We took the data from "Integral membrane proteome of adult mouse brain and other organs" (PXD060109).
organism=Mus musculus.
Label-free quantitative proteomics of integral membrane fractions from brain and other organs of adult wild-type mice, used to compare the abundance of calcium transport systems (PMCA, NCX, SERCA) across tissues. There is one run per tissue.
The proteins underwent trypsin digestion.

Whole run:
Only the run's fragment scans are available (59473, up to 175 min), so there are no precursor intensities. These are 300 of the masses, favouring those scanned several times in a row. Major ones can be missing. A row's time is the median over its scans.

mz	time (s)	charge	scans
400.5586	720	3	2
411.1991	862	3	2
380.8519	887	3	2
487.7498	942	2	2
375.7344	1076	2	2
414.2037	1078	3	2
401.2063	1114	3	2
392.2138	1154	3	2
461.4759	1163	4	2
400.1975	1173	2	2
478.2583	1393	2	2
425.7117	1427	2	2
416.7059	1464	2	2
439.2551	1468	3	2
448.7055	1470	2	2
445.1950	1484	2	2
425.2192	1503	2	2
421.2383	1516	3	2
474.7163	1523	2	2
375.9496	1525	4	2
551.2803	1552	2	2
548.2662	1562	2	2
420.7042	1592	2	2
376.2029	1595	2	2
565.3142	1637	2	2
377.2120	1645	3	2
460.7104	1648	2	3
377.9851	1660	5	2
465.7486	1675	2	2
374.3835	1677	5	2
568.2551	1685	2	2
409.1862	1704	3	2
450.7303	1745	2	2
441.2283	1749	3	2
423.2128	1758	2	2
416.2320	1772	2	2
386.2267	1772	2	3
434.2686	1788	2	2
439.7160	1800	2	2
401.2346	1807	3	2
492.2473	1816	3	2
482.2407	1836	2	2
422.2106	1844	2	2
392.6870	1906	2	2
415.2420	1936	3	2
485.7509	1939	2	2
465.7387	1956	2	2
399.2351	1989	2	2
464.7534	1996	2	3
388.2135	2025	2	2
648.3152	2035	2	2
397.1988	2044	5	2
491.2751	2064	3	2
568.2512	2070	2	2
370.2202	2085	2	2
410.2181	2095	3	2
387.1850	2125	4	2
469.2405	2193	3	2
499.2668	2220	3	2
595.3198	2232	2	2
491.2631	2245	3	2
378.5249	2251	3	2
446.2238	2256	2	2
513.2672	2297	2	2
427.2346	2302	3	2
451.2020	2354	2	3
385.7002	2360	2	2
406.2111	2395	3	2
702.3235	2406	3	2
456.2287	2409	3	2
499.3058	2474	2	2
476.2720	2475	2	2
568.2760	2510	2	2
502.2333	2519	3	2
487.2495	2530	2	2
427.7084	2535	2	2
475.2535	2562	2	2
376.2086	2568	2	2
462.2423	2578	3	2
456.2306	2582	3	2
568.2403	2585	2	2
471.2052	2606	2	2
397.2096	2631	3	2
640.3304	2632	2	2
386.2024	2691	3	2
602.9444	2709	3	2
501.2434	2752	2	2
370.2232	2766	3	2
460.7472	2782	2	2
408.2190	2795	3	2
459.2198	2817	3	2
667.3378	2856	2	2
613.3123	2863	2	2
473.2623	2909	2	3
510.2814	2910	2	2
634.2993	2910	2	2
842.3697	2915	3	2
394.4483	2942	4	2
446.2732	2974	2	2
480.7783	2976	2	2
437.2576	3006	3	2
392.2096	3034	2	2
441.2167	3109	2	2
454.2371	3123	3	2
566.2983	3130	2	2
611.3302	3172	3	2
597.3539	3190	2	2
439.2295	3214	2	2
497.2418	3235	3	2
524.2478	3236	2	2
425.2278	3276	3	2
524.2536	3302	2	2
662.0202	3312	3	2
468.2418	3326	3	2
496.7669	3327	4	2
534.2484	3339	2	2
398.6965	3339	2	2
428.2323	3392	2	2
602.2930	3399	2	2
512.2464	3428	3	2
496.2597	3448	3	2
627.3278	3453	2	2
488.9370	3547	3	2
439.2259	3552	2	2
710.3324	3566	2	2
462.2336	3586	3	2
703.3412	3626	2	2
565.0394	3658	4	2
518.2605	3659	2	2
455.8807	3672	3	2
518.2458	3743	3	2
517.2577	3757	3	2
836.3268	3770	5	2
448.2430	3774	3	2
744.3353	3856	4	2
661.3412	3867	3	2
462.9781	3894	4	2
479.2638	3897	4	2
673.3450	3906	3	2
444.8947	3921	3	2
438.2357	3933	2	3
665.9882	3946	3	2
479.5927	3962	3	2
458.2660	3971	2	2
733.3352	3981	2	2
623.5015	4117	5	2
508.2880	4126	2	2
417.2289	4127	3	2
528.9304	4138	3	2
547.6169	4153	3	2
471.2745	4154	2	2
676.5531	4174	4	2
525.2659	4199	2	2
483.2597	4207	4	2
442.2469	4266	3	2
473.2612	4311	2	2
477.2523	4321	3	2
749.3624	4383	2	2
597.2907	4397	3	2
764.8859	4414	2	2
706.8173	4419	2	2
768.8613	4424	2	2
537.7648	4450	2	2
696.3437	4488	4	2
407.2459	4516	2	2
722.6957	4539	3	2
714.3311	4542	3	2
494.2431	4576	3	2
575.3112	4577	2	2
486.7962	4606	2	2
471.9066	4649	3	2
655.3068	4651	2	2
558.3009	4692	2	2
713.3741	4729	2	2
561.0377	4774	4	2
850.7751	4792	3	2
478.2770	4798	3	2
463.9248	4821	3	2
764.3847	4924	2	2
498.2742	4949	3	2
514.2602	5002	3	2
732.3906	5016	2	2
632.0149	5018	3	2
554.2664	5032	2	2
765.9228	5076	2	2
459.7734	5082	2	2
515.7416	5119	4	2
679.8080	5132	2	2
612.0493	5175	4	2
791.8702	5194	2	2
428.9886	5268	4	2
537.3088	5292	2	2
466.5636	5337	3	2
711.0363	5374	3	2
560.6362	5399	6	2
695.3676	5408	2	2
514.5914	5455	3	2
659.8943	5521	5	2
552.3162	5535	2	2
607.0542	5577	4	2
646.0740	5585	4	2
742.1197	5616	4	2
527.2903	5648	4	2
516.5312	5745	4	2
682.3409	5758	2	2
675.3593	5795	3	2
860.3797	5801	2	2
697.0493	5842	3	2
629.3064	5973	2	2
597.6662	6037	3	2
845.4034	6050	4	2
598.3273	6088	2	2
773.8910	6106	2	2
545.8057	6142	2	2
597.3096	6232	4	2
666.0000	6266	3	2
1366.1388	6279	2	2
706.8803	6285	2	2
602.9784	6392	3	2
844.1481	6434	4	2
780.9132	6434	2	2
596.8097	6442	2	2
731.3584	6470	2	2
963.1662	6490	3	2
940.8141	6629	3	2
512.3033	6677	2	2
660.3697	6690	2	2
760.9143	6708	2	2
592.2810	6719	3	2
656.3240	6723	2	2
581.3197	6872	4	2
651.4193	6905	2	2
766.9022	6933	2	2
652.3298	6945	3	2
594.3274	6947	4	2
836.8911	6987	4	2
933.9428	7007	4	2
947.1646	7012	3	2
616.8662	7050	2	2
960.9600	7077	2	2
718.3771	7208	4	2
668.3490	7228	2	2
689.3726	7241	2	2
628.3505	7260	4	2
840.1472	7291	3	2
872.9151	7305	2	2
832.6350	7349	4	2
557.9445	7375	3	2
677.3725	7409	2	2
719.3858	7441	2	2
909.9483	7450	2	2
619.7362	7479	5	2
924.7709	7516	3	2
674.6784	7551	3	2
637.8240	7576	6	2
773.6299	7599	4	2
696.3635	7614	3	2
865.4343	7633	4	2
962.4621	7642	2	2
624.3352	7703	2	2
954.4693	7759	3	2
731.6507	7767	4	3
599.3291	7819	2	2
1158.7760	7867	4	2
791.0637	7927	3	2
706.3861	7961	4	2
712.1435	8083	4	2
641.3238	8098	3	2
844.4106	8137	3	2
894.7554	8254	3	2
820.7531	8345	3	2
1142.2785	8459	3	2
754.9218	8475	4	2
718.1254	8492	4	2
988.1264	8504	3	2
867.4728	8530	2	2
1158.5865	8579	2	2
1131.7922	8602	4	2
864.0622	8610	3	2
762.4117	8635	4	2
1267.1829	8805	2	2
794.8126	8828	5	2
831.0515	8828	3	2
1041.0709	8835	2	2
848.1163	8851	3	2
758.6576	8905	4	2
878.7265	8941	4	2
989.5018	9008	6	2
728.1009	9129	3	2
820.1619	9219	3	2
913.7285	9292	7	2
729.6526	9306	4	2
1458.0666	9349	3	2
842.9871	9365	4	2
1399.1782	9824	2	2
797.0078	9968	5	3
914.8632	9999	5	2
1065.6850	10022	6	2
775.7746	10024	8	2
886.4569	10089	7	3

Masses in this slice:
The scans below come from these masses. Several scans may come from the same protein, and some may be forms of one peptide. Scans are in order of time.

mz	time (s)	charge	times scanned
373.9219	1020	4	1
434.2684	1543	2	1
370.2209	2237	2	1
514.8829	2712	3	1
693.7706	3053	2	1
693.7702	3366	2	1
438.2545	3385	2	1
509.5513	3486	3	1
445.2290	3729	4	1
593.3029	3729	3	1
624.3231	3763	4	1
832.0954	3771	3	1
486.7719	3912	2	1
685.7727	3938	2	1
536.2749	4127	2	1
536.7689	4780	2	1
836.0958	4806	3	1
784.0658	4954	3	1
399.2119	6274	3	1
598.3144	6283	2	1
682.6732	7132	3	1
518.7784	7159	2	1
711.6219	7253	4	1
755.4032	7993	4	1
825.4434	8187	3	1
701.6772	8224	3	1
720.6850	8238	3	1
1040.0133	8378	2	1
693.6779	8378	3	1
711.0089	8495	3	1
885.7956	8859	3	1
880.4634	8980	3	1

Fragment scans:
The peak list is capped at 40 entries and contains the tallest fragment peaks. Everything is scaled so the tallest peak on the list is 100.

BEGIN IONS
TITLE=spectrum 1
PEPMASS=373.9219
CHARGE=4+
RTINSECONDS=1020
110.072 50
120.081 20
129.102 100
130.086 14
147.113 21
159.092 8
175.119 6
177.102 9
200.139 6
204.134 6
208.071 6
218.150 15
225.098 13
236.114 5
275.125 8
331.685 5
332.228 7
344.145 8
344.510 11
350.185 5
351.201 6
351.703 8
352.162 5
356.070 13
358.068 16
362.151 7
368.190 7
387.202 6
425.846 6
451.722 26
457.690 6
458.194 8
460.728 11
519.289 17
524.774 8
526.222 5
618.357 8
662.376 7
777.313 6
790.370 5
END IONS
Top candidate: SHHHGFDADRDAK, 90%
From: Annexin A13 (Anxa13, Q99JG3)
Assigned peaks: y1 147.113; y2 218.150; y7 790.370; y12^4+ 352.162; b2 225.098; b11^3+ 425.846; y1-H2O 129.102; y1-NH3 130.086; y2-H2O 200.139; b3-H2O 344.145; imm(H) 110.072; imm(F) 120.081

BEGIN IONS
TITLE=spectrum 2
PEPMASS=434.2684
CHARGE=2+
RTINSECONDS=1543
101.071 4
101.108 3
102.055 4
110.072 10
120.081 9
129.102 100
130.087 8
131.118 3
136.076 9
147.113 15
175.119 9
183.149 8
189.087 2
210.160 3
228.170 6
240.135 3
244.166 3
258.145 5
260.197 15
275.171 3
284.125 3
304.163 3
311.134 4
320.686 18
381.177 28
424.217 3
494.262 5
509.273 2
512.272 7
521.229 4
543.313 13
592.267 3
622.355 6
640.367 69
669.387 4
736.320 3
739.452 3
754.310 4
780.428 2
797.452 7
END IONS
Top candidate: KVPPADLK, 99%
From: Solute carrier family 22 member 1 (Slc22a1, O08966)
Assigned peaks: y1 147.113; y2 260.197; y5 543.313; y6 640.367; y6^2+ 320.686; b2 228.170; y1-H2O 129.102; y1-NH3 130.087; y6-H2O 622.355; b2-H2O 210.160; a1 101.108; internal-PAD 284.125; internal-PPAD 381.177; internal-PPADL 494.262

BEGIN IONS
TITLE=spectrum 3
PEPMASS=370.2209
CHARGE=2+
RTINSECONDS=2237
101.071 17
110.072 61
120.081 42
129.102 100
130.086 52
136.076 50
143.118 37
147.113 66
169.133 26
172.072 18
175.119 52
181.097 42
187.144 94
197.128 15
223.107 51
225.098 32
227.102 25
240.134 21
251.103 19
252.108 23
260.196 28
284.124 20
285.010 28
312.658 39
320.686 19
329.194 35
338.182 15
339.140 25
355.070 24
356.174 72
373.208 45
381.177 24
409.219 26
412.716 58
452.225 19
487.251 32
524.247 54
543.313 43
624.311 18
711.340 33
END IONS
Relative to scan 2, the neutral mass is about 128.10 Da lighter. Shared peaks include that scan's y1, y2, y5 and y6^2+.
Top candidate: VPPADLK, 95%
From: Solute carrier family 22 member 1 (Slc22a1, O08966)
Assigned peaks: y1 147.113; y2 260.196; y5 543.313; y6^2+ 320.686; b2 197.128; y1-H2O 129.102; y1-NH3 130.086; a2 169.133

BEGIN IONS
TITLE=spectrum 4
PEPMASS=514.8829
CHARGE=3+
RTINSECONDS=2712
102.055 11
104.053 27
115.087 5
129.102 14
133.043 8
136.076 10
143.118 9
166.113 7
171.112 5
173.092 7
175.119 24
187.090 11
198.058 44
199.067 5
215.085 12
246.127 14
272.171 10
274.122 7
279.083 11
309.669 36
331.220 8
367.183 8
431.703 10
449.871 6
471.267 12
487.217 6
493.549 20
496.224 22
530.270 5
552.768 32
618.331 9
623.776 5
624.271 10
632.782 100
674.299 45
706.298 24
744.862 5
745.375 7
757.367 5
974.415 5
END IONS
Top candidate: MM[+15.9949]C[+57.0215]LEEDASERR, 95% or M[+15.9949]MC[+57.0215]LEEDASERR, 5%
Same sequence; the site is what is uncertain.
From: Solute carrier family 22 member 1 (Slc22a1, O08966)
Assigned peaks (top candidate): y1 175.119; y2 331.220; y2^2+ 166.113; y5 618.331; y5^2+ 309.669; y6^2+ 367.183; y7^2+ 431.703; y8^2+ 496.224; y9^2+ 552.768; y10^2+ 632.782; y11^2+ 706.298; b2 279.083; y4-NH3 530.270; y8-NH3 974.415; y8-H2O^2+ 487.217; y10-H2O^2+ 623.776; y10-NH3^2+ 624.271; y11-CH4SO^2+ 674.299; b2-CH4SO 215.085; p-CH4SO^3+ 493.549; internal-C[+57.0215]L-CO 246.127; internal-C[+57.0215]L 274.122; imm(E) 102.055; imm(M) 104.053; imm(C(cam)) 133.043

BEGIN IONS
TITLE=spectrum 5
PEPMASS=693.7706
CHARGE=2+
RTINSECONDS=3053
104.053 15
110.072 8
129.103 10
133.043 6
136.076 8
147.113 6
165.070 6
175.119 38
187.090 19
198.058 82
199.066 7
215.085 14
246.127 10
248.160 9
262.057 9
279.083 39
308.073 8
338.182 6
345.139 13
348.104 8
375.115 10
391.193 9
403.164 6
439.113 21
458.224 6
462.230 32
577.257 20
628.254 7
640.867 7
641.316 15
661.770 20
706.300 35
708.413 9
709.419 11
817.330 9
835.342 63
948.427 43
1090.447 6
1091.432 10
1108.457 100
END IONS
Relative to scan 4, the neutral mass is about 156.10 Da lighter. Shared peaks include that scan's b2 and y1. Moved by the same mass, divided by the ion's charge: scan 4's y5 to 462.230 (y4 here), y11^2+ to 628.254 (y10^2+ here).
Top candidate: MM[+15.9949]C[+57.0215]LEEDASER, 95% or M[+15.9949]MC[+57.0215]LEEDASER, 5%
Same sequence; the site is what is uncertain.
From: Solute carrier family 22 member 1 (Slc22a1, O08966)
Assigned peaks (top candidate): y1 175.119; y3 391.193; y4 462.230; y5 577.257; y6 706.300; y7 835.342; y8 948.427; y9 1108.457; y10^2+ 628.254; b2 279.083; b3 439.113; y6-NH3^2+ 345.139; y7-H2O 817.330; y9-H2O 1090.447; y9-NH3 1091.432; b2-CH4SO 215.085; b3-CH4SO 375.115; p-CH4SO^2+ 661.770; internal-M[+15.9949]C[+57.0215] 308.073; internal-C[+57.0215]LE 403.164; imm(M) 104.053; imm(C(cam)) 133.043

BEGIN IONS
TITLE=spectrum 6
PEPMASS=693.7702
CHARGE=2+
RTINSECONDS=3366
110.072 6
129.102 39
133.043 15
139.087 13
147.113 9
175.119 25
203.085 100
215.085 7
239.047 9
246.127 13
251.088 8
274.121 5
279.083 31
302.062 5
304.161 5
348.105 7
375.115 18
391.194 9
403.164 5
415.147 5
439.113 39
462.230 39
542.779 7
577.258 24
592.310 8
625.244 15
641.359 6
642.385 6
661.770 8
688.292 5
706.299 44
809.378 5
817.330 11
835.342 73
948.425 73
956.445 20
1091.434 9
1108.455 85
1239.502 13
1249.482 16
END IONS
The same precursor as scan 5, but 5 min later. A modification may sit on another residue here, which would move the fragments between the two sites. Recurring here: that scan's y1, y3, y4, y5, y6, y7, y8 and y9.
Top candidate: M[+15.9949]MC[+57.0215]LEEDASER, 90% or MM[+15.9949]C[+57.0215]LEEDASER, 10%
Same sequence; the site is what is uncertain.
From: Solute carrier family 22 member 1 (Slc22a1, O08966)
Assigned peaks (top candidate): y1 175.119; y2 304.161; y3 391.194; y4 462.230; y5 577.258; y6 706.299; y7 835.342; y8 948.425; y9 1108.455; y10 1239.502; b2 279.083; b3 439.113; y6-H2O 688.292; y7-H2O 817.330; y9-NH3 1091.434; b2-CH4SO 215.085; b3-CH4SO 375.115; a2 251.088; p-CH4SO^2+ 661.770; internal-C[+57.0215]L-CO 246.127; internal-C[+57.0215]L 274.121; internal-C[+57.0215]LE 403.164; imm(C(cam)) 133.043

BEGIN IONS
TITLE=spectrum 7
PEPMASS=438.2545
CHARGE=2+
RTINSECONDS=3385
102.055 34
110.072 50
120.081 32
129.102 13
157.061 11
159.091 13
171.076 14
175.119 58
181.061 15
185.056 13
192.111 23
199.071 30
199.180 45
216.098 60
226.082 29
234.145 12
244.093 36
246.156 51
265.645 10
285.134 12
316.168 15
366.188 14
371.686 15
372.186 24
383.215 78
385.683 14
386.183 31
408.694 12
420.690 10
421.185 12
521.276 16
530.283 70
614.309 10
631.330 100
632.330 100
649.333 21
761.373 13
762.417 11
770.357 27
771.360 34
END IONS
Top candidate: LLQGMVSK, 99%
From: Solute carrier family 22 member 1 (Slc22a1, O08966)
Assigned peaks: y2 234.145; y5 521.276; y6 649.333; y7 762.417; y1-H2O 129.102; y6-H2O 631.330; y6-H2O^2+ 316.168; a2 199.180

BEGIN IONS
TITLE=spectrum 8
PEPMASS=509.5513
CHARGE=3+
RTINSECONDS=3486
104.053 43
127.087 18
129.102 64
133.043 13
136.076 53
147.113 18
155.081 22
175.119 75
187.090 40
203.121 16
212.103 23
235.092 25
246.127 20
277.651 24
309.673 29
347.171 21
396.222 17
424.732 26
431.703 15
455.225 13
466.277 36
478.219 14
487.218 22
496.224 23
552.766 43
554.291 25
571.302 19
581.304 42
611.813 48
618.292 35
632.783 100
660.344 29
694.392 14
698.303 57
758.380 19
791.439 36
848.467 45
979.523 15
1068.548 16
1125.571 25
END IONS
Relative to scan 4, this peptide measures about 15.99 Da lighter. Shared peaks include that scan's y1, y5^2+, y7^2+, y8^2+, y9^2+ and y10^2+. Moved by the same mass, divided by the ion's charge: that scan's y11^2+ to 698.303.
Top candidate: MMC[+57.0215]LEEDASERR, 99%
From: Solute carrier family 22 member 1 (Slc22a1, O08966)
Assigned peaks: y1 175.119; y5^2+ 309.673; y7^2+ 431.703; y8^2+ 496.224; y9^2+ 552.766; y10^2+ 632.783; y11^2+ 698.303; y8-H2O^2+ 487.218; a2 235.092; imm(M) 104.053; imm(C(cam)) 133.043
Likely interfering peptide: VKQDM[+15.9949]PPPGGYGPIDYKR (4+, m/z 509.26): y3 466.277; y4 581.304; b5 618.292; y5 694.392; y6 791.439; y7 848.467; y9 1068.548; y10 1125.571

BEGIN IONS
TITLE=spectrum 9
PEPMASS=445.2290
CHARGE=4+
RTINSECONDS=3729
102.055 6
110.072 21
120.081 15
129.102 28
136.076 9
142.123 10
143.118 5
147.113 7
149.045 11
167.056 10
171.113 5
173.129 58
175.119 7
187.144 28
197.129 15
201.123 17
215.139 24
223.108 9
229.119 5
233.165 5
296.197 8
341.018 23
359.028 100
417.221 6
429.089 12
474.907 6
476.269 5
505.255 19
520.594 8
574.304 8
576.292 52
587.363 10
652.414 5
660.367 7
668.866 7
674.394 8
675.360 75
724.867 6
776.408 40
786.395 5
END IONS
Top candidate: SLESDVKEDTSGNLRK, 90%
From: Annexin A13 (Anxa13, Q99JG3)
Assigned peaks: y1 147.113; y5 587.363; y6 674.394; y10^2+ 574.304; y13^2+ 724.867; b2 201.123; y1-H2O 129.102; a2 173.129; imm(E) 102.055
Likely interfering peptide: ITVAC[+57.0215]LGR (2+, m/z 445.25): y1 175.119; b2 215.139; y4 505.255; y5 576.292; y6 675.360; y7 776.408

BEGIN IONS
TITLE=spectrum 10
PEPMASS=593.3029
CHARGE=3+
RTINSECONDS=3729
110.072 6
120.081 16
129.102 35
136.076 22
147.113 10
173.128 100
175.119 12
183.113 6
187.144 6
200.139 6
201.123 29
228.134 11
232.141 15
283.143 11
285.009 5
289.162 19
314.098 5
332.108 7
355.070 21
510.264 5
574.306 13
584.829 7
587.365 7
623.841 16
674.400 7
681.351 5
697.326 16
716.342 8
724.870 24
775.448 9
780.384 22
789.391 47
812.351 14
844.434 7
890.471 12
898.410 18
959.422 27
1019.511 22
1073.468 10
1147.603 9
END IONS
The same neutral mass as scan 9, in a different charge state and at about the same time. Shared peaks include that scan's b2, y1, y5, y6, y10^2+ and y13^2+.
Top candidate: SLESDVKEDTSGNLRK, 99%
From: Annexin A13 (Anxa13, Q99JG3)
Assigned peaks: y1 147.113; y5 587.365; y6 674.400; y7 775.448; y8 890.471; y9 1019.511; y9^2+ 510.264; y10 1147.603; y10^2+ 574.306; y11^2+ 623.841; y12^2+ 681.351; y13^2+ 724.870; y14^2+ 789.391; b2 201.123; y1-H2O 129.102; y3-NH3^2+ 200.139; y14-H2O^2+ 780.384; b2-H2O 183.113; a2 173.128; internal-NL 228.134; internal-ESD-H2O 314.098; internal-ESD 332.108

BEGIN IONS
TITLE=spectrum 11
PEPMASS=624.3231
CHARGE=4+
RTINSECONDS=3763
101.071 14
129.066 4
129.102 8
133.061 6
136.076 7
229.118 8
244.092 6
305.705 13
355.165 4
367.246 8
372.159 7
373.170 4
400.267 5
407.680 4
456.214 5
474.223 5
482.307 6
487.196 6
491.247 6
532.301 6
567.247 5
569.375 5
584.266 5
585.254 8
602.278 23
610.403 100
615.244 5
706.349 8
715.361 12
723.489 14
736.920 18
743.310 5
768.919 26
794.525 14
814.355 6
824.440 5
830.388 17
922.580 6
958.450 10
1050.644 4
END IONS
Top candidate: KDETQLDQPM[+15.9949]NQQQALPIRPK, 99%
From: Multidrug and toxin extrusion protein 1 (Slc47a1, Q8K0H1)
Assigned peaks: y3 400.267; y5 610.403; y5^2+ 305.705; y6 723.489; y7 794.525; y8 922.580; y9 1050.644; y13^2+ 768.919; b3 373.170; b4 474.223; b5 602.278; b6 715.361; b7 830.388; b8 958.450; y1-H2O 129.102; y13-CH4SO^2+ 736.920; y14-NH3^2+ 824.440; b3-H2O 355.165; b4-H2O 456.214; b5-H2O 584.266; b5-NH3 585.254; internal-LD 229.118; internal-DQ 244.092; internal-PIR 367.246; internal-QPM[+15.9949]N 487.196; internal-PM[+15.9949]NQQQ 743.310; imm(Q) 101.071

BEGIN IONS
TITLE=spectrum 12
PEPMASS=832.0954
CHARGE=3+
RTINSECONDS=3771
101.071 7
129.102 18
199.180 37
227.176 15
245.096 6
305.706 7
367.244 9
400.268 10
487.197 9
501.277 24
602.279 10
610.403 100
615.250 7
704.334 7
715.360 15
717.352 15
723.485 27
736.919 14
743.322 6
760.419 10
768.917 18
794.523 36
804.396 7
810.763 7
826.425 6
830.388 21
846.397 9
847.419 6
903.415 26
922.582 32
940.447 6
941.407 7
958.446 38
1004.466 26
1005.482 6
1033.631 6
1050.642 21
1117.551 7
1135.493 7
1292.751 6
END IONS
The same neutral mass as scan 11, in a different charge state and at about the same time. The peaks in common include that scan's y3, y5, y5^2+, y6, y7, y8, y9 and y13^2+.
Top candidate: KDETQLDQPM[+15.9949]NQQQALPIRPK, 99%
From: Multidrug and toxin extrusion protein 1 (Slc47a1, Q8K0H1)
Assigned peaks: y3 400.268; y5 610.403; y5^2+ 305.706; y6 723.485; y7 794.523; y8 922.582; y9 1050.642; y11 1292.751; y13^2+ 768.917; b5 602.279; b6 715.360; b7 830.388; b8 958.446; y1-H2O 129.102; y13-CH4SO^2+ 736.919; b8-H2O 940.447; b19-NH3^2+ 1117.551; p-CH4SO^3+ 810.763; p-NH3^3+ 826.425; internal-PM[+15.9949] 245.096; internal-PIR 367.244; internal-QPM[+15.9949]N 487.197; internal-PM[+15.9949]NQQ 615.250; imm(Q) 101.071

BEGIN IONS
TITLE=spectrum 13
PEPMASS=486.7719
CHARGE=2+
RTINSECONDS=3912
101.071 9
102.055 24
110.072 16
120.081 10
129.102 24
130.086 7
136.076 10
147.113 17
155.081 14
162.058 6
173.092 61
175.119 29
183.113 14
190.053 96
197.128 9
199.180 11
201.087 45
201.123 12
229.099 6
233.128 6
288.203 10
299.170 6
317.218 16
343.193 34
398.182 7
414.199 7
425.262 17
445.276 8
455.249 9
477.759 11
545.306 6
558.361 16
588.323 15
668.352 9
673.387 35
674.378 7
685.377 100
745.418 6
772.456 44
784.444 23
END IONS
Top candidate: AEVDLQGIK, 99%
From: Annexin A13 (Anxa13, Q99JG3)
Assigned peaks: y1 147.113; y3 317.218; y4 445.276; y5 558.361; y6 673.387; y7 772.456; b2 201.087; y1-H2O 129.102; y1-NH3 130.086; a2 173.092; internal-LQG 299.170; internal-DLQG 414.199; imm(Q) 101.071; imm(E) 102.055

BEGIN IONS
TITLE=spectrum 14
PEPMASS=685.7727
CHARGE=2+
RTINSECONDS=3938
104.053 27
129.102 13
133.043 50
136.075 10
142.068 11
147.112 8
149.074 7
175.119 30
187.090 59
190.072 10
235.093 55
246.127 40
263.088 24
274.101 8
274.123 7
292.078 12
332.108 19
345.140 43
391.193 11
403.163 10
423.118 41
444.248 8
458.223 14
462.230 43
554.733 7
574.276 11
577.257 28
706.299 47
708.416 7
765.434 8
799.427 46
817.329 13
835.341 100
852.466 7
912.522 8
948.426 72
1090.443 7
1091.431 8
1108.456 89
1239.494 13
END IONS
Relative to scan 6, this peptide measures about 16.00 Da lighter. Recurring here: scan 6's y3, y4, y5, y6, y7, y8, y9 and y10. Moved by the same mass: that scan's b2 to 263.088, b3 to 423.118.
Top candidate: MMC[+57.0215]LEEDASER, 99%
From: Solute carrier family 22 member 1 (Slc22a1, O08966)
Assigned peaks: y1 175.119; y3 391.193; y4 462.230; y5 577.257; y6 706.299; y7 835.341; y8 948.426; y9 1108.456; y9^2+ 554.733; y10 1239.494; b2 263.088; b3 423.118; y6-NH3^2+ 345.140; y7-H2O 817.329; y9-H2O 1090.443; y9-NH3 1091.431; a2 235.093; internal-C[+57.0215]L-CO 246.127; internal-DAS 274.101; internal-C[+57.0215]L 274.123; internal-MC[+57.0215] 292.078; internal-C[+57.0215]LE 403.163; imm(M) 104.053; imm(C(cam)) 133.043

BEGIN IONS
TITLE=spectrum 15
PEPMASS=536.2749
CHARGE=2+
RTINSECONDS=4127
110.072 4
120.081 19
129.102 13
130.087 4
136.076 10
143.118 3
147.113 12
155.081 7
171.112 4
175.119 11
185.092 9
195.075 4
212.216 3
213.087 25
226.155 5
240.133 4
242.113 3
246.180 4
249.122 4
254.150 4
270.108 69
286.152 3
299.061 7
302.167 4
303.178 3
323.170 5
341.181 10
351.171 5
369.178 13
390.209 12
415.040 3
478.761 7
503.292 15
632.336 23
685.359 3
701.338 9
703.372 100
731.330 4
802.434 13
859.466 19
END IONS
Top candidate: [+27.9949]-SPGVAELSQR, 90%
From: Solute carrier family 22 member 1 (Slc22a1, O08966) (or a close relative)
Assigned peaks: y1 175.119; y2 303.178; y3 390.209; y4 503.292; y5 632.336; y6 703.372; y7 802.434; y8 859.466; y9^2+ 478.761; b2 213.087; b3 270.108; b4 369.178; y2-NH3 286.152; y6-H2O 685.359; b2-H2O 195.075; b4-H2O 351.171; a2 185.092; a3 242.113; a4 341.181; internal-VA-CO 143.118; internal-PG 155.081; internal-VA 171.112; internal-PGV 254.150

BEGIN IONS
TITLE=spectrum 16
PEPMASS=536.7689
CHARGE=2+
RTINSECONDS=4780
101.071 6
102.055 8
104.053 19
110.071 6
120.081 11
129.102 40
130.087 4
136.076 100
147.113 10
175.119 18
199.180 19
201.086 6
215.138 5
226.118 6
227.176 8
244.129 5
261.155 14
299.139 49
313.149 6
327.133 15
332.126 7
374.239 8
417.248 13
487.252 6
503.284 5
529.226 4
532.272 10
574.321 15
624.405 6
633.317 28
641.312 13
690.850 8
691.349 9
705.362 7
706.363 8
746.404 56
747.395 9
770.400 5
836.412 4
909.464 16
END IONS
Top candidate: YYLTDIER, 99%
From: Guanine nucleotide-binding protein subunit alpha-14 (Gna14, P30677)
Assigned peaks: y1 175.119; y3 417.248; y4 532.272; y5 633.317; y6 746.404; y7 909.464; b2 327.133; a2 299.139; internal-LT 215.138; imm(E) 102.055; imm(Y) 136.076
Likely interfering peptide: KLPSQSEMMAEINK (3+, m/z 535.94): y1 147.113; y2 261.155; y3 374.239; y4 503.284; y5 574.321; y6 705.362; b7 770.400

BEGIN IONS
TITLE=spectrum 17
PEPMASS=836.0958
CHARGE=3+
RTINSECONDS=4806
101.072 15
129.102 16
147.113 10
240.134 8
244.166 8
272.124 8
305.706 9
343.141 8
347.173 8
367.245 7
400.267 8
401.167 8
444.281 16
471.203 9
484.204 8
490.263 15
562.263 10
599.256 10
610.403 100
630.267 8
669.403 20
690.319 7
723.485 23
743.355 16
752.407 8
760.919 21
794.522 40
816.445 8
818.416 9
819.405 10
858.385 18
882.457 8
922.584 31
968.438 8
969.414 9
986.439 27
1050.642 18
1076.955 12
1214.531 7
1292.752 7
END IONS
Against scan 12, this peptide measures about 12.00 Da heavier. The peaks in common include that scan's y3, y5, y5^2+, y6, y7, y8, y9 and y11.
Top candidate: [+27.9949]-KDETQLDQPMNQQQALPIRPK, 65%
From: Multidrug and toxin extrusion protein 1 (Slc47a1, Q8K0H1), if the peptide is right
Assigned peaks: y1 147.113; y2 244.166; y3 400.267; y5 610.403; y5^2+ 305.706; y6 723.485; y7 794.522; y8 922.584; y9 1050.642; y11 1292.752; y13^2+ 760.919; y15^2+ 882.457; b2 272.124; b3 401.167; b5 630.267; b6 743.355; b7 858.385; b8 986.439; b10 1214.531; y13-NH3^2+ 752.407; y14-NH3^2+ 816.445; b4-H2O 484.204; b8-H2O 968.438; b8-NH3 969.414; b10-NH3^2+ 599.256; a1 129.102; internal-PMN 343.141; internal-PIR 367.245; internal-QPMN 471.203; imm(Q) 101.072

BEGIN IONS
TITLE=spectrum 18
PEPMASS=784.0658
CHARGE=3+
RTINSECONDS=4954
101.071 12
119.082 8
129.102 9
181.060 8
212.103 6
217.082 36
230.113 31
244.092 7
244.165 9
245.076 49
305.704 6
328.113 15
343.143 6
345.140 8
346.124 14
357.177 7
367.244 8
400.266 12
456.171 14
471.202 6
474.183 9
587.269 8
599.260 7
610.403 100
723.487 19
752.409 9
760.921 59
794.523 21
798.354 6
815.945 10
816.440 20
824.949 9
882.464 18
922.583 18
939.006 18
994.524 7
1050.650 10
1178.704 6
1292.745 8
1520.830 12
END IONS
Relative to scan 11, this peptide measures about 144.09 Da lighter. Recurring here: scan 11's y3, y5, y5^2+, y6, y7, y8 and y9.
Top candidate: DETQLDQPMNQQQALPIRPK, 99%
From: Multidrug and toxin extrusion protein 1 (Slc47a1, Q8K0H1)
Assigned peaks: y2 244.165; y3 400.266; y5 610.403; y5^2+ 305.704; y6 723.487; y7 794.523; y8 922.583; y9 1050.650; y10 1178.704; y11 1292.745; y13 1520.830; y13^2+ 760.921; y14^2+ 824.949; y15^2+ 882.464; y16^2+ 939.006; b2 245.076; b3 346.124; b4 474.183; b5 587.269; y1-H2O 129.102; y13-NH3^2+ 752.409; y14-NH3^2+ 816.440; y17-NH3^2+ 994.524; b3-H2O 328.113; b4-H2O 456.171; a2 217.082; internal-TQ-H2O 212.103; internal-TQ 230.113; internal-DQ 244.092; internal-PMN 343.143; internal-QLD 357.177; internal-PIR 367.244; internal-QPMN 471.202; internal-PMNQQ 599.260; imm(Q) 101.071

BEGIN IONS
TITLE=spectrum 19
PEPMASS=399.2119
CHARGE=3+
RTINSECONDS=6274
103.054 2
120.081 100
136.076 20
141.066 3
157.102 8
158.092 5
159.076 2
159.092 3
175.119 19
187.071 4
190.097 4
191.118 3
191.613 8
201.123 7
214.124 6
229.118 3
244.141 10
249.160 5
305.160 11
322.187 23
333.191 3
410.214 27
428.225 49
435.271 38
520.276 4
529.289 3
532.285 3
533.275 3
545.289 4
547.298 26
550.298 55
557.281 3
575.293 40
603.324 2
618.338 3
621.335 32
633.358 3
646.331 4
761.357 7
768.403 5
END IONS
Top candidate: RSPSFADLFR, 99%
From: Solute carrier family 22 member 1 (Slc22a1, O08966)
Assigned peaks: y1 175.119; y2 322.187; y3 435.271; y4 550.298; y5 621.335; y6 768.403; b2 244.141; b4 428.225; b5 575.293; b6 646.331; b7 761.357; y1-NH3 158.092; y2-NH3 305.160; y4-H2O 532.285; y4-NH3 533.275; y5-H2O 603.324; b4-H2O 410.214; b5-H2O 557.281; a5 547.298; a6 618.338; internal-AD-CO 159.076; internal-AD 187.071; internal-DL-CO 201.123; internal-DL 229.118; imm(F) 120.081

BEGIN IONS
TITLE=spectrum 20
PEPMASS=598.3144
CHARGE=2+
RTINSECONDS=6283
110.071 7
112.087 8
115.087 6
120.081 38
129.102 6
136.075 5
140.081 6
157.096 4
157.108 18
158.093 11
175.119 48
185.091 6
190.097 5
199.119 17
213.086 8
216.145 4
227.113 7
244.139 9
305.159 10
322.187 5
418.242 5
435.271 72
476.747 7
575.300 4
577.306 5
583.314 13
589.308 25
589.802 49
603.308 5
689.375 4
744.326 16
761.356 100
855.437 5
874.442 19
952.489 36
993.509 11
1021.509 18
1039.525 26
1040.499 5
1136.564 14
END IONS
The same neutral mass as scan 19, in a different charge state and at about the same time. Recurring here: scan 19's b2, b7, y1, y2 and y3.
Top candidate: RSPSFADLFR, 99%
From: Solute carrier family 22 member 1 (Slc22a1, O08966)
Assigned peaks: y1 175.119; y2 322.187; y3 435.271; y7 855.437; y8 952.489; y8^2+ 476.747; y9 1039.525; b2 244.139; b7 761.356; b8 874.442; b9 1021.509; y1-H2O 157.108; y1-NH3 158.093; y2-NH3 305.159; y3-NH3 418.242; b2-NH3 227.113; b7-NH3 744.326; a2 216.145; a9 993.509; p-H2O^2+ 589.308; p-NH3^2+ 589.802; internal-SP-CO 157.096; internal-SP 185.091; imm(R-NH3) 112.087; imm(F) 120.081

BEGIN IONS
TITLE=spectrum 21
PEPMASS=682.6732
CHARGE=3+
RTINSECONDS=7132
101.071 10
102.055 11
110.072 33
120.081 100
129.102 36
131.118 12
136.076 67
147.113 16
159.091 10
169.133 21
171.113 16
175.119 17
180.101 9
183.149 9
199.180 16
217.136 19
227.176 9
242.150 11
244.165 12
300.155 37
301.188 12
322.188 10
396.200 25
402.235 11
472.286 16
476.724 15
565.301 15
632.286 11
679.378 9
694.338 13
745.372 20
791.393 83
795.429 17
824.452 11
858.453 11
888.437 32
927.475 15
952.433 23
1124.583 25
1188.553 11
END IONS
Top candidate: IMYSHLISYFPEYTGPK, 99%
From: Guanine nucleotide-binding protein subunit alpha-14 (Gna14, P30677)
Assigned peaks: y1 147.113; y2 244.165; y3 301.188; y4 402.235; y5 565.301; y6 694.338; y7 791.393; y7^2+ 396.200; y10 1188.553; b5 632.286; b6 745.372; b7 858.453; y1-H2O 129.102; b8-H2O 927.475; a2 217.136; internal-LI-CO 199.180; internal-LI 227.176; imm(E) 102.055; imm(H) 110.072; imm(F) 120.081; imm(Y) 136.076

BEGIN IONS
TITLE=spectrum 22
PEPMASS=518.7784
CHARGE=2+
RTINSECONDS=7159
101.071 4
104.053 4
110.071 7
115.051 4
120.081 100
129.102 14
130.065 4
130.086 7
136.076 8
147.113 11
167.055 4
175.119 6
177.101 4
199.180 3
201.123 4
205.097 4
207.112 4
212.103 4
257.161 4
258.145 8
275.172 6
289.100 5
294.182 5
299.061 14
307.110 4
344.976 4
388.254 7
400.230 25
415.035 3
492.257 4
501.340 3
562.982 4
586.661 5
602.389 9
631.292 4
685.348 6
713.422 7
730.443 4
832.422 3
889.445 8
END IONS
Top candidate: [+27.9949]-MFQTLIQK, 85%
From: ATP synthase F(0) complex subunit j, mitochondrial (Atp5mj, P56379)
Assigned peaks: y1 147.113; y2 275.172; y3 388.254; y4 501.340; y5 602.389; y6 730.443; b2 307.110; y1-H2O 129.102; y1-NH3 130.086; y2-H2O 257.161; y2-NH3 258.145; y6-NH3 713.422; b2-H2O 289.100; b5-H2O 631.292; imm(Q) 101.071; imm(M) 104.053; imm(F) 120.081

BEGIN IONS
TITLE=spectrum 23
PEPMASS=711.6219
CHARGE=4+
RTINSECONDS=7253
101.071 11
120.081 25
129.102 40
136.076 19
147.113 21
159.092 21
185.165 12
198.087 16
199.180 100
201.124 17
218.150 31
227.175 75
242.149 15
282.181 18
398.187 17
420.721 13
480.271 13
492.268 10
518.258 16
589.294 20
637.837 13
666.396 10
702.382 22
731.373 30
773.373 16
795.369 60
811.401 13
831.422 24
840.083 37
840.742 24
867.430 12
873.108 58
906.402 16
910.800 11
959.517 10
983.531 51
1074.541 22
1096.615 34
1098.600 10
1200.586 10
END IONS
Top candidate: ILVSLLQASRDEEDTVDKELAGQDAK, 99%
From: Annexin A13 (Anxa13, Q99JG3)
Assigned peaks: y1 147.113; y2 218.150; y5 518.258; y6 589.294; y7 702.382; y8 831.422; y9 959.517; y10 1074.541; y12^2+ 637.837; y21^3+ 773.373; y23^3+ 840.083; y24^3+ 873.108; y25^3+ 910.800; b2 227.175; y1-H2O 129.102; y2-NH3 201.124; a2 199.180; internal-LQ 242.149; imm(Q) 101.071
Likely interfering peptide: KGPNIVGPYGILQPFADAM[+15.9949]K (3+, m/z 711.38): b7 666.396; y7 795.369; b10 983.531; b11 1096.615

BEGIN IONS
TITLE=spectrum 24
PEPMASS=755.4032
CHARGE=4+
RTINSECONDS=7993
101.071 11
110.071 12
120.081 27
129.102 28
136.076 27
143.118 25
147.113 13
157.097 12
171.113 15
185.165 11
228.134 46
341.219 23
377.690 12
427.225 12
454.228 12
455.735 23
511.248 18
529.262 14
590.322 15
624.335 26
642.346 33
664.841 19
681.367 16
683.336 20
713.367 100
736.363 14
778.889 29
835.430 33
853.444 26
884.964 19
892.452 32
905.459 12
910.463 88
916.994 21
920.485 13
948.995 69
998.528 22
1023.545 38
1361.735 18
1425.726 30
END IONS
Top candidate: TPQVEQAVGIVGAVIMPHNM[+15.9949]YLHSALVK, 80% or PTQVEQAVGIVGAVIMPHNM[+15.9949]YLHSALVK, 5%
The order of two neighbouring residues is in doubt.
From: Natural resistance-associated macrophage protein 2 (Slc11a2, P49282), if the peptide is right
Assigned peaks (top candidate): y1 147.113; y11^2+ 664.841; y12 1425.726; y12^2+ 713.367; y13^2+ 778.889; y14^2+ 835.430; y15^2+ 884.964; y16^2+ 920.485; y17^2+ 948.995; y18^2+ 998.528; b6 683.336; b8 853.444; b9 910.463; b10 1023.545; y1-H2O 129.102; y12-CH4SO 1361.735; y12-CH4SO^2+ 681.367; y17-CH4SO^2+ 916.994; b7-H2O 736.363; b9-H2O 892.452; a2 171.113; internal-VG 157.097; internal-QV 228.134; internal-AVGI 341.219; internal-PQVE 454.228; imm(Q) 101.071; imm(H) 110.071; imm(Y) 136.076

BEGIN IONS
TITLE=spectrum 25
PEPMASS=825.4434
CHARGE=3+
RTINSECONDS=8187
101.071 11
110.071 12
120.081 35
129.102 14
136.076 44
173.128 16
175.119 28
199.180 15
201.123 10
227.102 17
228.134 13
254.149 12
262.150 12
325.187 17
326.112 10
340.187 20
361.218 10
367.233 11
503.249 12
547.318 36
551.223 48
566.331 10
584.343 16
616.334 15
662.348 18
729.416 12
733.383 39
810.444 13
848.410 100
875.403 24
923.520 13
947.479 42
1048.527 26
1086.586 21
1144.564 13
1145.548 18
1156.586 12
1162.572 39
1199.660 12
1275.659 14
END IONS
Top candidate: LGLTAQPELYLLNTVDADSVVSR, 99%
From: Natural resistance-associated macrophage protein 2 (Slc11a2, P49282)
Assigned peaks: y1 175.119; y2 262.150; y3 361.218; y5 547.318; y6 662.348; y7 733.383; y8 848.410; y9 947.479; y10 1048.527; y11 1162.572; y12 1275.659; b6 584.343; b8 810.444; b9 923.520; b10 1086.586; b11 1199.660; y11-H2O 1144.564; y11-NH3 1145.548; b4-H2O 367.233; b6-H2O 566.331; internal-TV-CO 173.128; internal-TV 201.123; internal-PE 227.102; internal-LN 228.134; internal-PEL 340.187; internal-PELY 503.249; internal-PELYL 616.334; internal-PELYLL 729.416; imm(Q) 101.071; imm(Y) 136.076

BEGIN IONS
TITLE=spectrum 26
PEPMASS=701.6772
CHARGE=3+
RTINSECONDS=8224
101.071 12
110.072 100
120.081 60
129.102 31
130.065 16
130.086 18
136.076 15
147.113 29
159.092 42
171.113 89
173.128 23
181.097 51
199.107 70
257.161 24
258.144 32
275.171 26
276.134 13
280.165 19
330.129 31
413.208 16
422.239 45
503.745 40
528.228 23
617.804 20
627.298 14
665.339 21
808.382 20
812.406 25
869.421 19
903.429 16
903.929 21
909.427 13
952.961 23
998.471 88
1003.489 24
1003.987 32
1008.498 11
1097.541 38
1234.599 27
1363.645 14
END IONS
Top candidate: PTVDDVLEHVGEFGWFQK, 99%
From: Solute carrier family 22 member 1 (Slc22a1, O08966)
Assigned peaks: y1 147.113; y2 275.171; y3 422.239; y5 665.339; y6 812.406; y8 998.471; y9 1097.541; y10 1234.599; y10^2+ 617.804; y11 1363.645; y15^2+ 903.429; y16^2+ 952.961; y17^2+ 1003.489; b2 199.107; b5 528.228; b6 627.298; b8 869.421; b9^2+ 503.745; y1-H2O 129.102; y1-NH3 130.086; y2-H2O 257.161; y2-NH3 258.144; b2-H2O 181.097; b3-H2O 280.165; a2 171.113; internal-FQ 276.134; internal-VDD 330.129; imm(Q) 101.071; imm(H) 110.072; imm(F) 120.081; imm(W) 159.092; y15^2+ isotope 903.929; y17^2+ isotope 1003.987

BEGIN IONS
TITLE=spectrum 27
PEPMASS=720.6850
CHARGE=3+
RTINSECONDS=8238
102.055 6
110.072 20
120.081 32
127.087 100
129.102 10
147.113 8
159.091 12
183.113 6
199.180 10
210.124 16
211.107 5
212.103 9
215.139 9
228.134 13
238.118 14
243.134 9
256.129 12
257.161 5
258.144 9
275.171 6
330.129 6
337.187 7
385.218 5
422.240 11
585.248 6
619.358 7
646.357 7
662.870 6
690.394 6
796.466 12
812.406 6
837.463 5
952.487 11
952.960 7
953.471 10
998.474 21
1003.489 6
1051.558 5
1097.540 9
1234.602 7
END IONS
Compared with scan 26, the neutral mass is about 57.02 Da heavier. Shared peaks include scan 26's y2, y3, y6, y8, y9, y10, y16^2+ and y17^2+. Shifted by that mass: scan 26's b2 to 256.129, b5 to 585.248.
Top candidate: [+57.0215]-PTVDDVLEHVGEFGWFQK, 85%
From: Solute carrier family 22 member 1 (Slc22a1, O08966)
Assigned peaks: y1 147.113; y2 275.171; y3 422.240; y6 812.406; y8 998.474; y9 1097.540; y10 1234.602; y16^2+ 952.960; y17^2+ 1003.489; b2 256.129; b5 585.248; y1-H2O 129.102; y2-H2O 257.161; y2-NH3 258.144; b2-H2O 238.118; b3-H2O 337.187; a1 127.087; a2 228.134; internal-LE-CO 215.139; internal-LE 243.134; internal-VDD 330.129; imm(E) 102.055; imm(H) 110.072; imm(F) 120.081; imm(W) 159.091

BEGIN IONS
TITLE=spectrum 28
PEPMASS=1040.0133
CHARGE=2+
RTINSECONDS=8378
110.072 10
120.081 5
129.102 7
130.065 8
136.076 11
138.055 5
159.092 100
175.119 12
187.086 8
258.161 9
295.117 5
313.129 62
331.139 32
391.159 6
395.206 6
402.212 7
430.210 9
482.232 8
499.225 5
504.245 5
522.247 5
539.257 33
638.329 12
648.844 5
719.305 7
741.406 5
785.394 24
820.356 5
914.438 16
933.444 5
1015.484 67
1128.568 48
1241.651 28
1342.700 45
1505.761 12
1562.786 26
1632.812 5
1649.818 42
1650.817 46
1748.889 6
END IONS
Top candidate: GSWVSGYTLITEFVGSGYR, 99%
From: Solute carrier family 22 member 1 (Slc22a1, O08966)
Assigned peaks: y1 175.119; y3 395.206; y4 482.232; y5 539.257; y6 638.329; y7 785.394; y8 914.438; y9 1015.484; y10 1128.568; y11 1241.651; y12 1342.700; y13 1505.761; y14 1562.786; y15 1649.818; y16 1748.889; b3 331.139; b4 430.210; b3-H2O 313.129; b5-H2O 499.225; b8-H2O 820.356; b9-H2O 933.444; a4 402.212; imm(F) 120.081; imm(Y) 136.076; imm(W) 159.092; y15 isotope 1650.817

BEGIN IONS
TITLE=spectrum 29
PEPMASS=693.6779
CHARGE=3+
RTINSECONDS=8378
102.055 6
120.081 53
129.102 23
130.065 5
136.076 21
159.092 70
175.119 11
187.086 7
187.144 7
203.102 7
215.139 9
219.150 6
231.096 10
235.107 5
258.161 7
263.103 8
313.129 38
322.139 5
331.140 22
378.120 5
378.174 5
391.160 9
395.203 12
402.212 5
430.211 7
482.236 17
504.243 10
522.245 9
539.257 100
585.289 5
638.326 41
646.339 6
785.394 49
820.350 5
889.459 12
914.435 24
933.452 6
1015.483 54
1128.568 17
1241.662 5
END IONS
Same neutral mass as scan 28, at another charge and at about the same time. The peaks in common include that scan's y4, y5, y6, y7, y8, y9, y10 and y11.
Top candidate: GSWVSGYTLITEFVGSGYR, 99%
From: Solute carrier family 22 member 1 (Slc22a1, O08966)
Assigned peaks: y1 175.119; y3 395.203; y4 482.236; y5 539.257; y6 638.326; y7 785.394; y8 914.435; y9 1015.483; y10 1128.568; y11 1241.662; b3 331.140; b4 430.211; y3-NH3 378.174; b3-H2O 313.129; b9-H2O 933.452; a4 402.212; internal-TL-CO 187.144; internal-TE-CO 203.102; internal-TL 215.139; internal-TE 231.096; internal-GYT 322.139; imm(E) 102.055; imm(F) 120.081; imm(Y) 136.076; imm(W) 159.092

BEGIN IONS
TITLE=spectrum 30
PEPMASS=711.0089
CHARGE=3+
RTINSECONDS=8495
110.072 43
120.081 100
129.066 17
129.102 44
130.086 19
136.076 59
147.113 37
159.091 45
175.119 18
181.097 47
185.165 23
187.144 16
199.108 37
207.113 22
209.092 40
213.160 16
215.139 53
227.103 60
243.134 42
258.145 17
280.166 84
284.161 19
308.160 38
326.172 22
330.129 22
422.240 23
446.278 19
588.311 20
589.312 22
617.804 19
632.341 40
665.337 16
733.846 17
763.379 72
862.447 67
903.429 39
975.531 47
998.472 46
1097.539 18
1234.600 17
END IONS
Top candidate: [+27.9949]-PTVDDVLEHVGEFGWFQK, 35%
From: Solute carrier family 22 member 1 (Slc22a1, O08966), if the peptide is right
Assigned peaks: y1 147.113; y3 422.240; y5 665.337; y8 998.472; y9 1097.539; y10 1234.600; y10^2+ 617.804; y15^2+ 903.429; b2 227.103; b3 326.172; b13^2+ 733.846; y1-H2O 129.102; y1-NH3 130.086; y2-NH3 258.145; b2-H2O 209.092; b3-H2O 308.160; a2 199.108; internal-VL-CO 185.165; internal-VL 213.160; internal-LE-CO 215.139; internal-LE 243.134; internal-VDD 330.129; imm(H) 110.072; imm(F) 120.081; imm(W) 159.091

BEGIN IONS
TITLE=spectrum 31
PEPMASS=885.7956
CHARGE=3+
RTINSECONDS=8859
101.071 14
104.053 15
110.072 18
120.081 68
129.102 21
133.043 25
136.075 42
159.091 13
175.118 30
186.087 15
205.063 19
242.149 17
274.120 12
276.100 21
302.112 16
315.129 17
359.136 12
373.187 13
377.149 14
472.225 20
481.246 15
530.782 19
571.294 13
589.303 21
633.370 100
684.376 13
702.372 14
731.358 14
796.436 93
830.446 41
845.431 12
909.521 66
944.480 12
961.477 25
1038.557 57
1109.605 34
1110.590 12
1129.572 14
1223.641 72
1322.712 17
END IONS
Top candidate: M[+15.9949]GATIVLQMVC[+57.0215]LVNAELYPTFIR, 99%
From: Solute carrier family 22 member 1 (Slc22a1, O08966)
Assigned peaks: y1 175.118; y5 633.370; y6 796.436; y7 909.521; y8 1038.557; y9 1109.605; y10 1223.641; y11 1322.712; b2 205.063; b3 276.100; b4 377.149; b6 589.303; b7 702.372; b8 830.446; b9 961.477; b4-H2O 359.136; b5-H2O 472.225; b6-H2O 571.294; b7-H2O 684.376; internal-NA 186.087; internal-LQ 242.149; internal-C[+57.0215]L 274.120; internal-NAE 315.129; internal-LQM 373.187; imm(Q) 101.071; imm(M) 104.053; imm(F) 120.081; imm(C(cam)) 133.043; imm(Y) 136.075

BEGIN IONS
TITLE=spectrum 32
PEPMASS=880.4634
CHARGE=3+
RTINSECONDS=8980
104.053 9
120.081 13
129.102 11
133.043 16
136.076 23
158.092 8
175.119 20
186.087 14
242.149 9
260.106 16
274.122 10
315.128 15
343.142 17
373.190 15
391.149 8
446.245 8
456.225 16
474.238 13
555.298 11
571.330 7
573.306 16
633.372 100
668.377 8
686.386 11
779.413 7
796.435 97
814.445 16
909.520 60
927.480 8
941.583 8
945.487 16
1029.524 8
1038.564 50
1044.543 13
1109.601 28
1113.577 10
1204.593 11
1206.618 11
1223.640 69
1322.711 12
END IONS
Against scan 31, the neutral mass is about 16.00 Da lighter. Shared peaks include that scan's y1, y5, y6, y7, y8, y9, y10 and y11. Shifted by that mass: scan 31's b3 to 260.106, b6 to 573.306, b7 to 686.386, b8 to 814.445, b9 to 945.487.
Top candidate: MGATIVLQMVC[+57.0215]LVNAELYPTFIR, 99%
From: Solute carrier family 22 member 1 (Slc22a1, O08966)
Assigned peaks: y1 175.119; y5 633.372; y6 796.435; y7 909.520; y8 1038.564; y9 1109.601; y9^2+ 555.298; y10 1223.640; y11 1322.711; b3 260.106; b5 474.238; b6 573.306; b7 686.386; b8 814.445; b9 945.487; b11 1204.593; y1-NH3 158.092; y6-NH3 779.413; y10-NH3 1206.618; b4-H2O 343.142; b5-H2O 456.225; b7-H2O 668.377; b9-H2O 927.480; a5 446.245; internal-NA 186.087; internal-LQ 242.149; internal-C[+57.0215]L 274.122; internal-NAE 315.128; internal-LQM 373.190; internal-MVC[+57.0215] 391.149; imm(M) 104.053; imm(F) 120.081; imm(C(cam)) 133.043; imm(Y) 136.076

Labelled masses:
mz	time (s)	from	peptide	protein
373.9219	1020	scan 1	SHHHGFDADRDAK	Anxa13
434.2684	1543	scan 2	KVPPADLK	Slc22a1
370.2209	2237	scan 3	VPPADLK	Slc22a1
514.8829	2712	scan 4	MM[+15.9949]C[+57.0215]LEEDASERR (site uncertain)	Slc22a1
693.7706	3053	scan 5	MM[+15.9949]C[+57.0215]LEEDASER (site uncertain)	Slc22a1
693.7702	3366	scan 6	M[+15.9949]MC[+57.0215]LEEDASER (site uncertain)	Slc22a1
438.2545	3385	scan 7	LLQGMVSK	Slc22a1
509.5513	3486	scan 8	MMC[+57.0215]LEEDASERR	Slc22a1
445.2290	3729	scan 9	SLESDVKEDTSGNLRK	Anxa13
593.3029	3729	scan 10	SLESDVKEDTSGNLRK	Anxa13
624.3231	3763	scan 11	KDETQLDQPM[+15.9949]NQQQALPIRPK	Slc47a1
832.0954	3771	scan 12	KDETQLDQPM[+15.9949]NQQQALPIRPK	Slc47a1
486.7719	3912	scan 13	AEVDLQGIK	Anxa13
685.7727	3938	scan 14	MMC[+57.0215]LEEDASER	Slc22a1
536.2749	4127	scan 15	[+27.9949]-SPGVAELSQR	Slc22a1 (or a close relative)
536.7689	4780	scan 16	YYLTDIER	Gna14
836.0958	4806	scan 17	[+27.9949]-KDETQLDQPMNQQQALPIRPK (uncertain)	Slc47a1, if the peptide is right
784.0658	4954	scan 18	DETQLDQPMNQQQALPIRPK	Slc47a1
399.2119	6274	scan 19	RSPSFADLFR	Slc22a1
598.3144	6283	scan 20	RSPSFADLFR	Slc22a1
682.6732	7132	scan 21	IMYSHLISYFPEYTGPK	Gna14
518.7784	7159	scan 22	[+27.9949]-MFQTLIQK	Atp5mj
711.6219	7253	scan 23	ILVSLLQASRDEEDTVDKELAGQDAK	Anxa13
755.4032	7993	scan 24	TPQVEQAVGIVGAVIMPHNM[+15.9949]YLHSALVK (uncertain)	Slc11a2, if the peptide is right
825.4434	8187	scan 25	LGLTAQPELYLLNTVDADSVVSR	Slc11a2
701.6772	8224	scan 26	PTVDDVLEHVGEFGWFQK	Slc22a1
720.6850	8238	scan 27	[+57.0215]-PTVDDVLEHVGEFGWFQK	Slc22a1
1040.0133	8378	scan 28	GSWVSGYTLITEFVGSGYR	Slc22a1
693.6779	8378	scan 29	GSWVSGYTLITEFVGSGYR	Slc22a1
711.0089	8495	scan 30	[+27.9949]-PTVDDVLEHVGEFGWFQK (only a guess)	Slc22a1, if the peptide is right
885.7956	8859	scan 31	M[+15.9949]GATIVLQMVC[+57.0215]LVNAELYPTFIR	Slc22a1
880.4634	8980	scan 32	MGATIVLQMVC[+57.0215]LVNAELYPTFIR	Slc22a1

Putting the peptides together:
- Scans 1, 9, 10, 13 and 23: 4 peptides of Annexin A13 (Anxa13, Q99JG3). These scans cover residues 10-22, 136-177 and 277-285 of its 317 residues.
- Scans 2, 3, 4, 5, 6, 7, 8, 14, 15, 19, 20, 26, 27, 28, 29, 31 and 32: 10 peptides of Solute carrier family 22 member 1 (Slc22a1, O08966). These scans cover residues 2-19, 52-61, 208-234, 312-340 and 441-463 of its 556 residues. 1 of the peptides could also come from a close relative. Scan 30 may belong here too.
- Scans 11, 12 and 18: 2 peptides of Multidrug and toxin extrusion protein 1 (Slc47a1, Q8K0H1). These scans cover residues 509-529 of its 567 residues. Scan 17 may belong here too.
- Scans 16 and 21: 2 peptides of Guanine nucleotide-binding protein subunit alpha-14 (Gna14, P30677). These scans cover residues 155-162 and 279-295 of its 355 residues.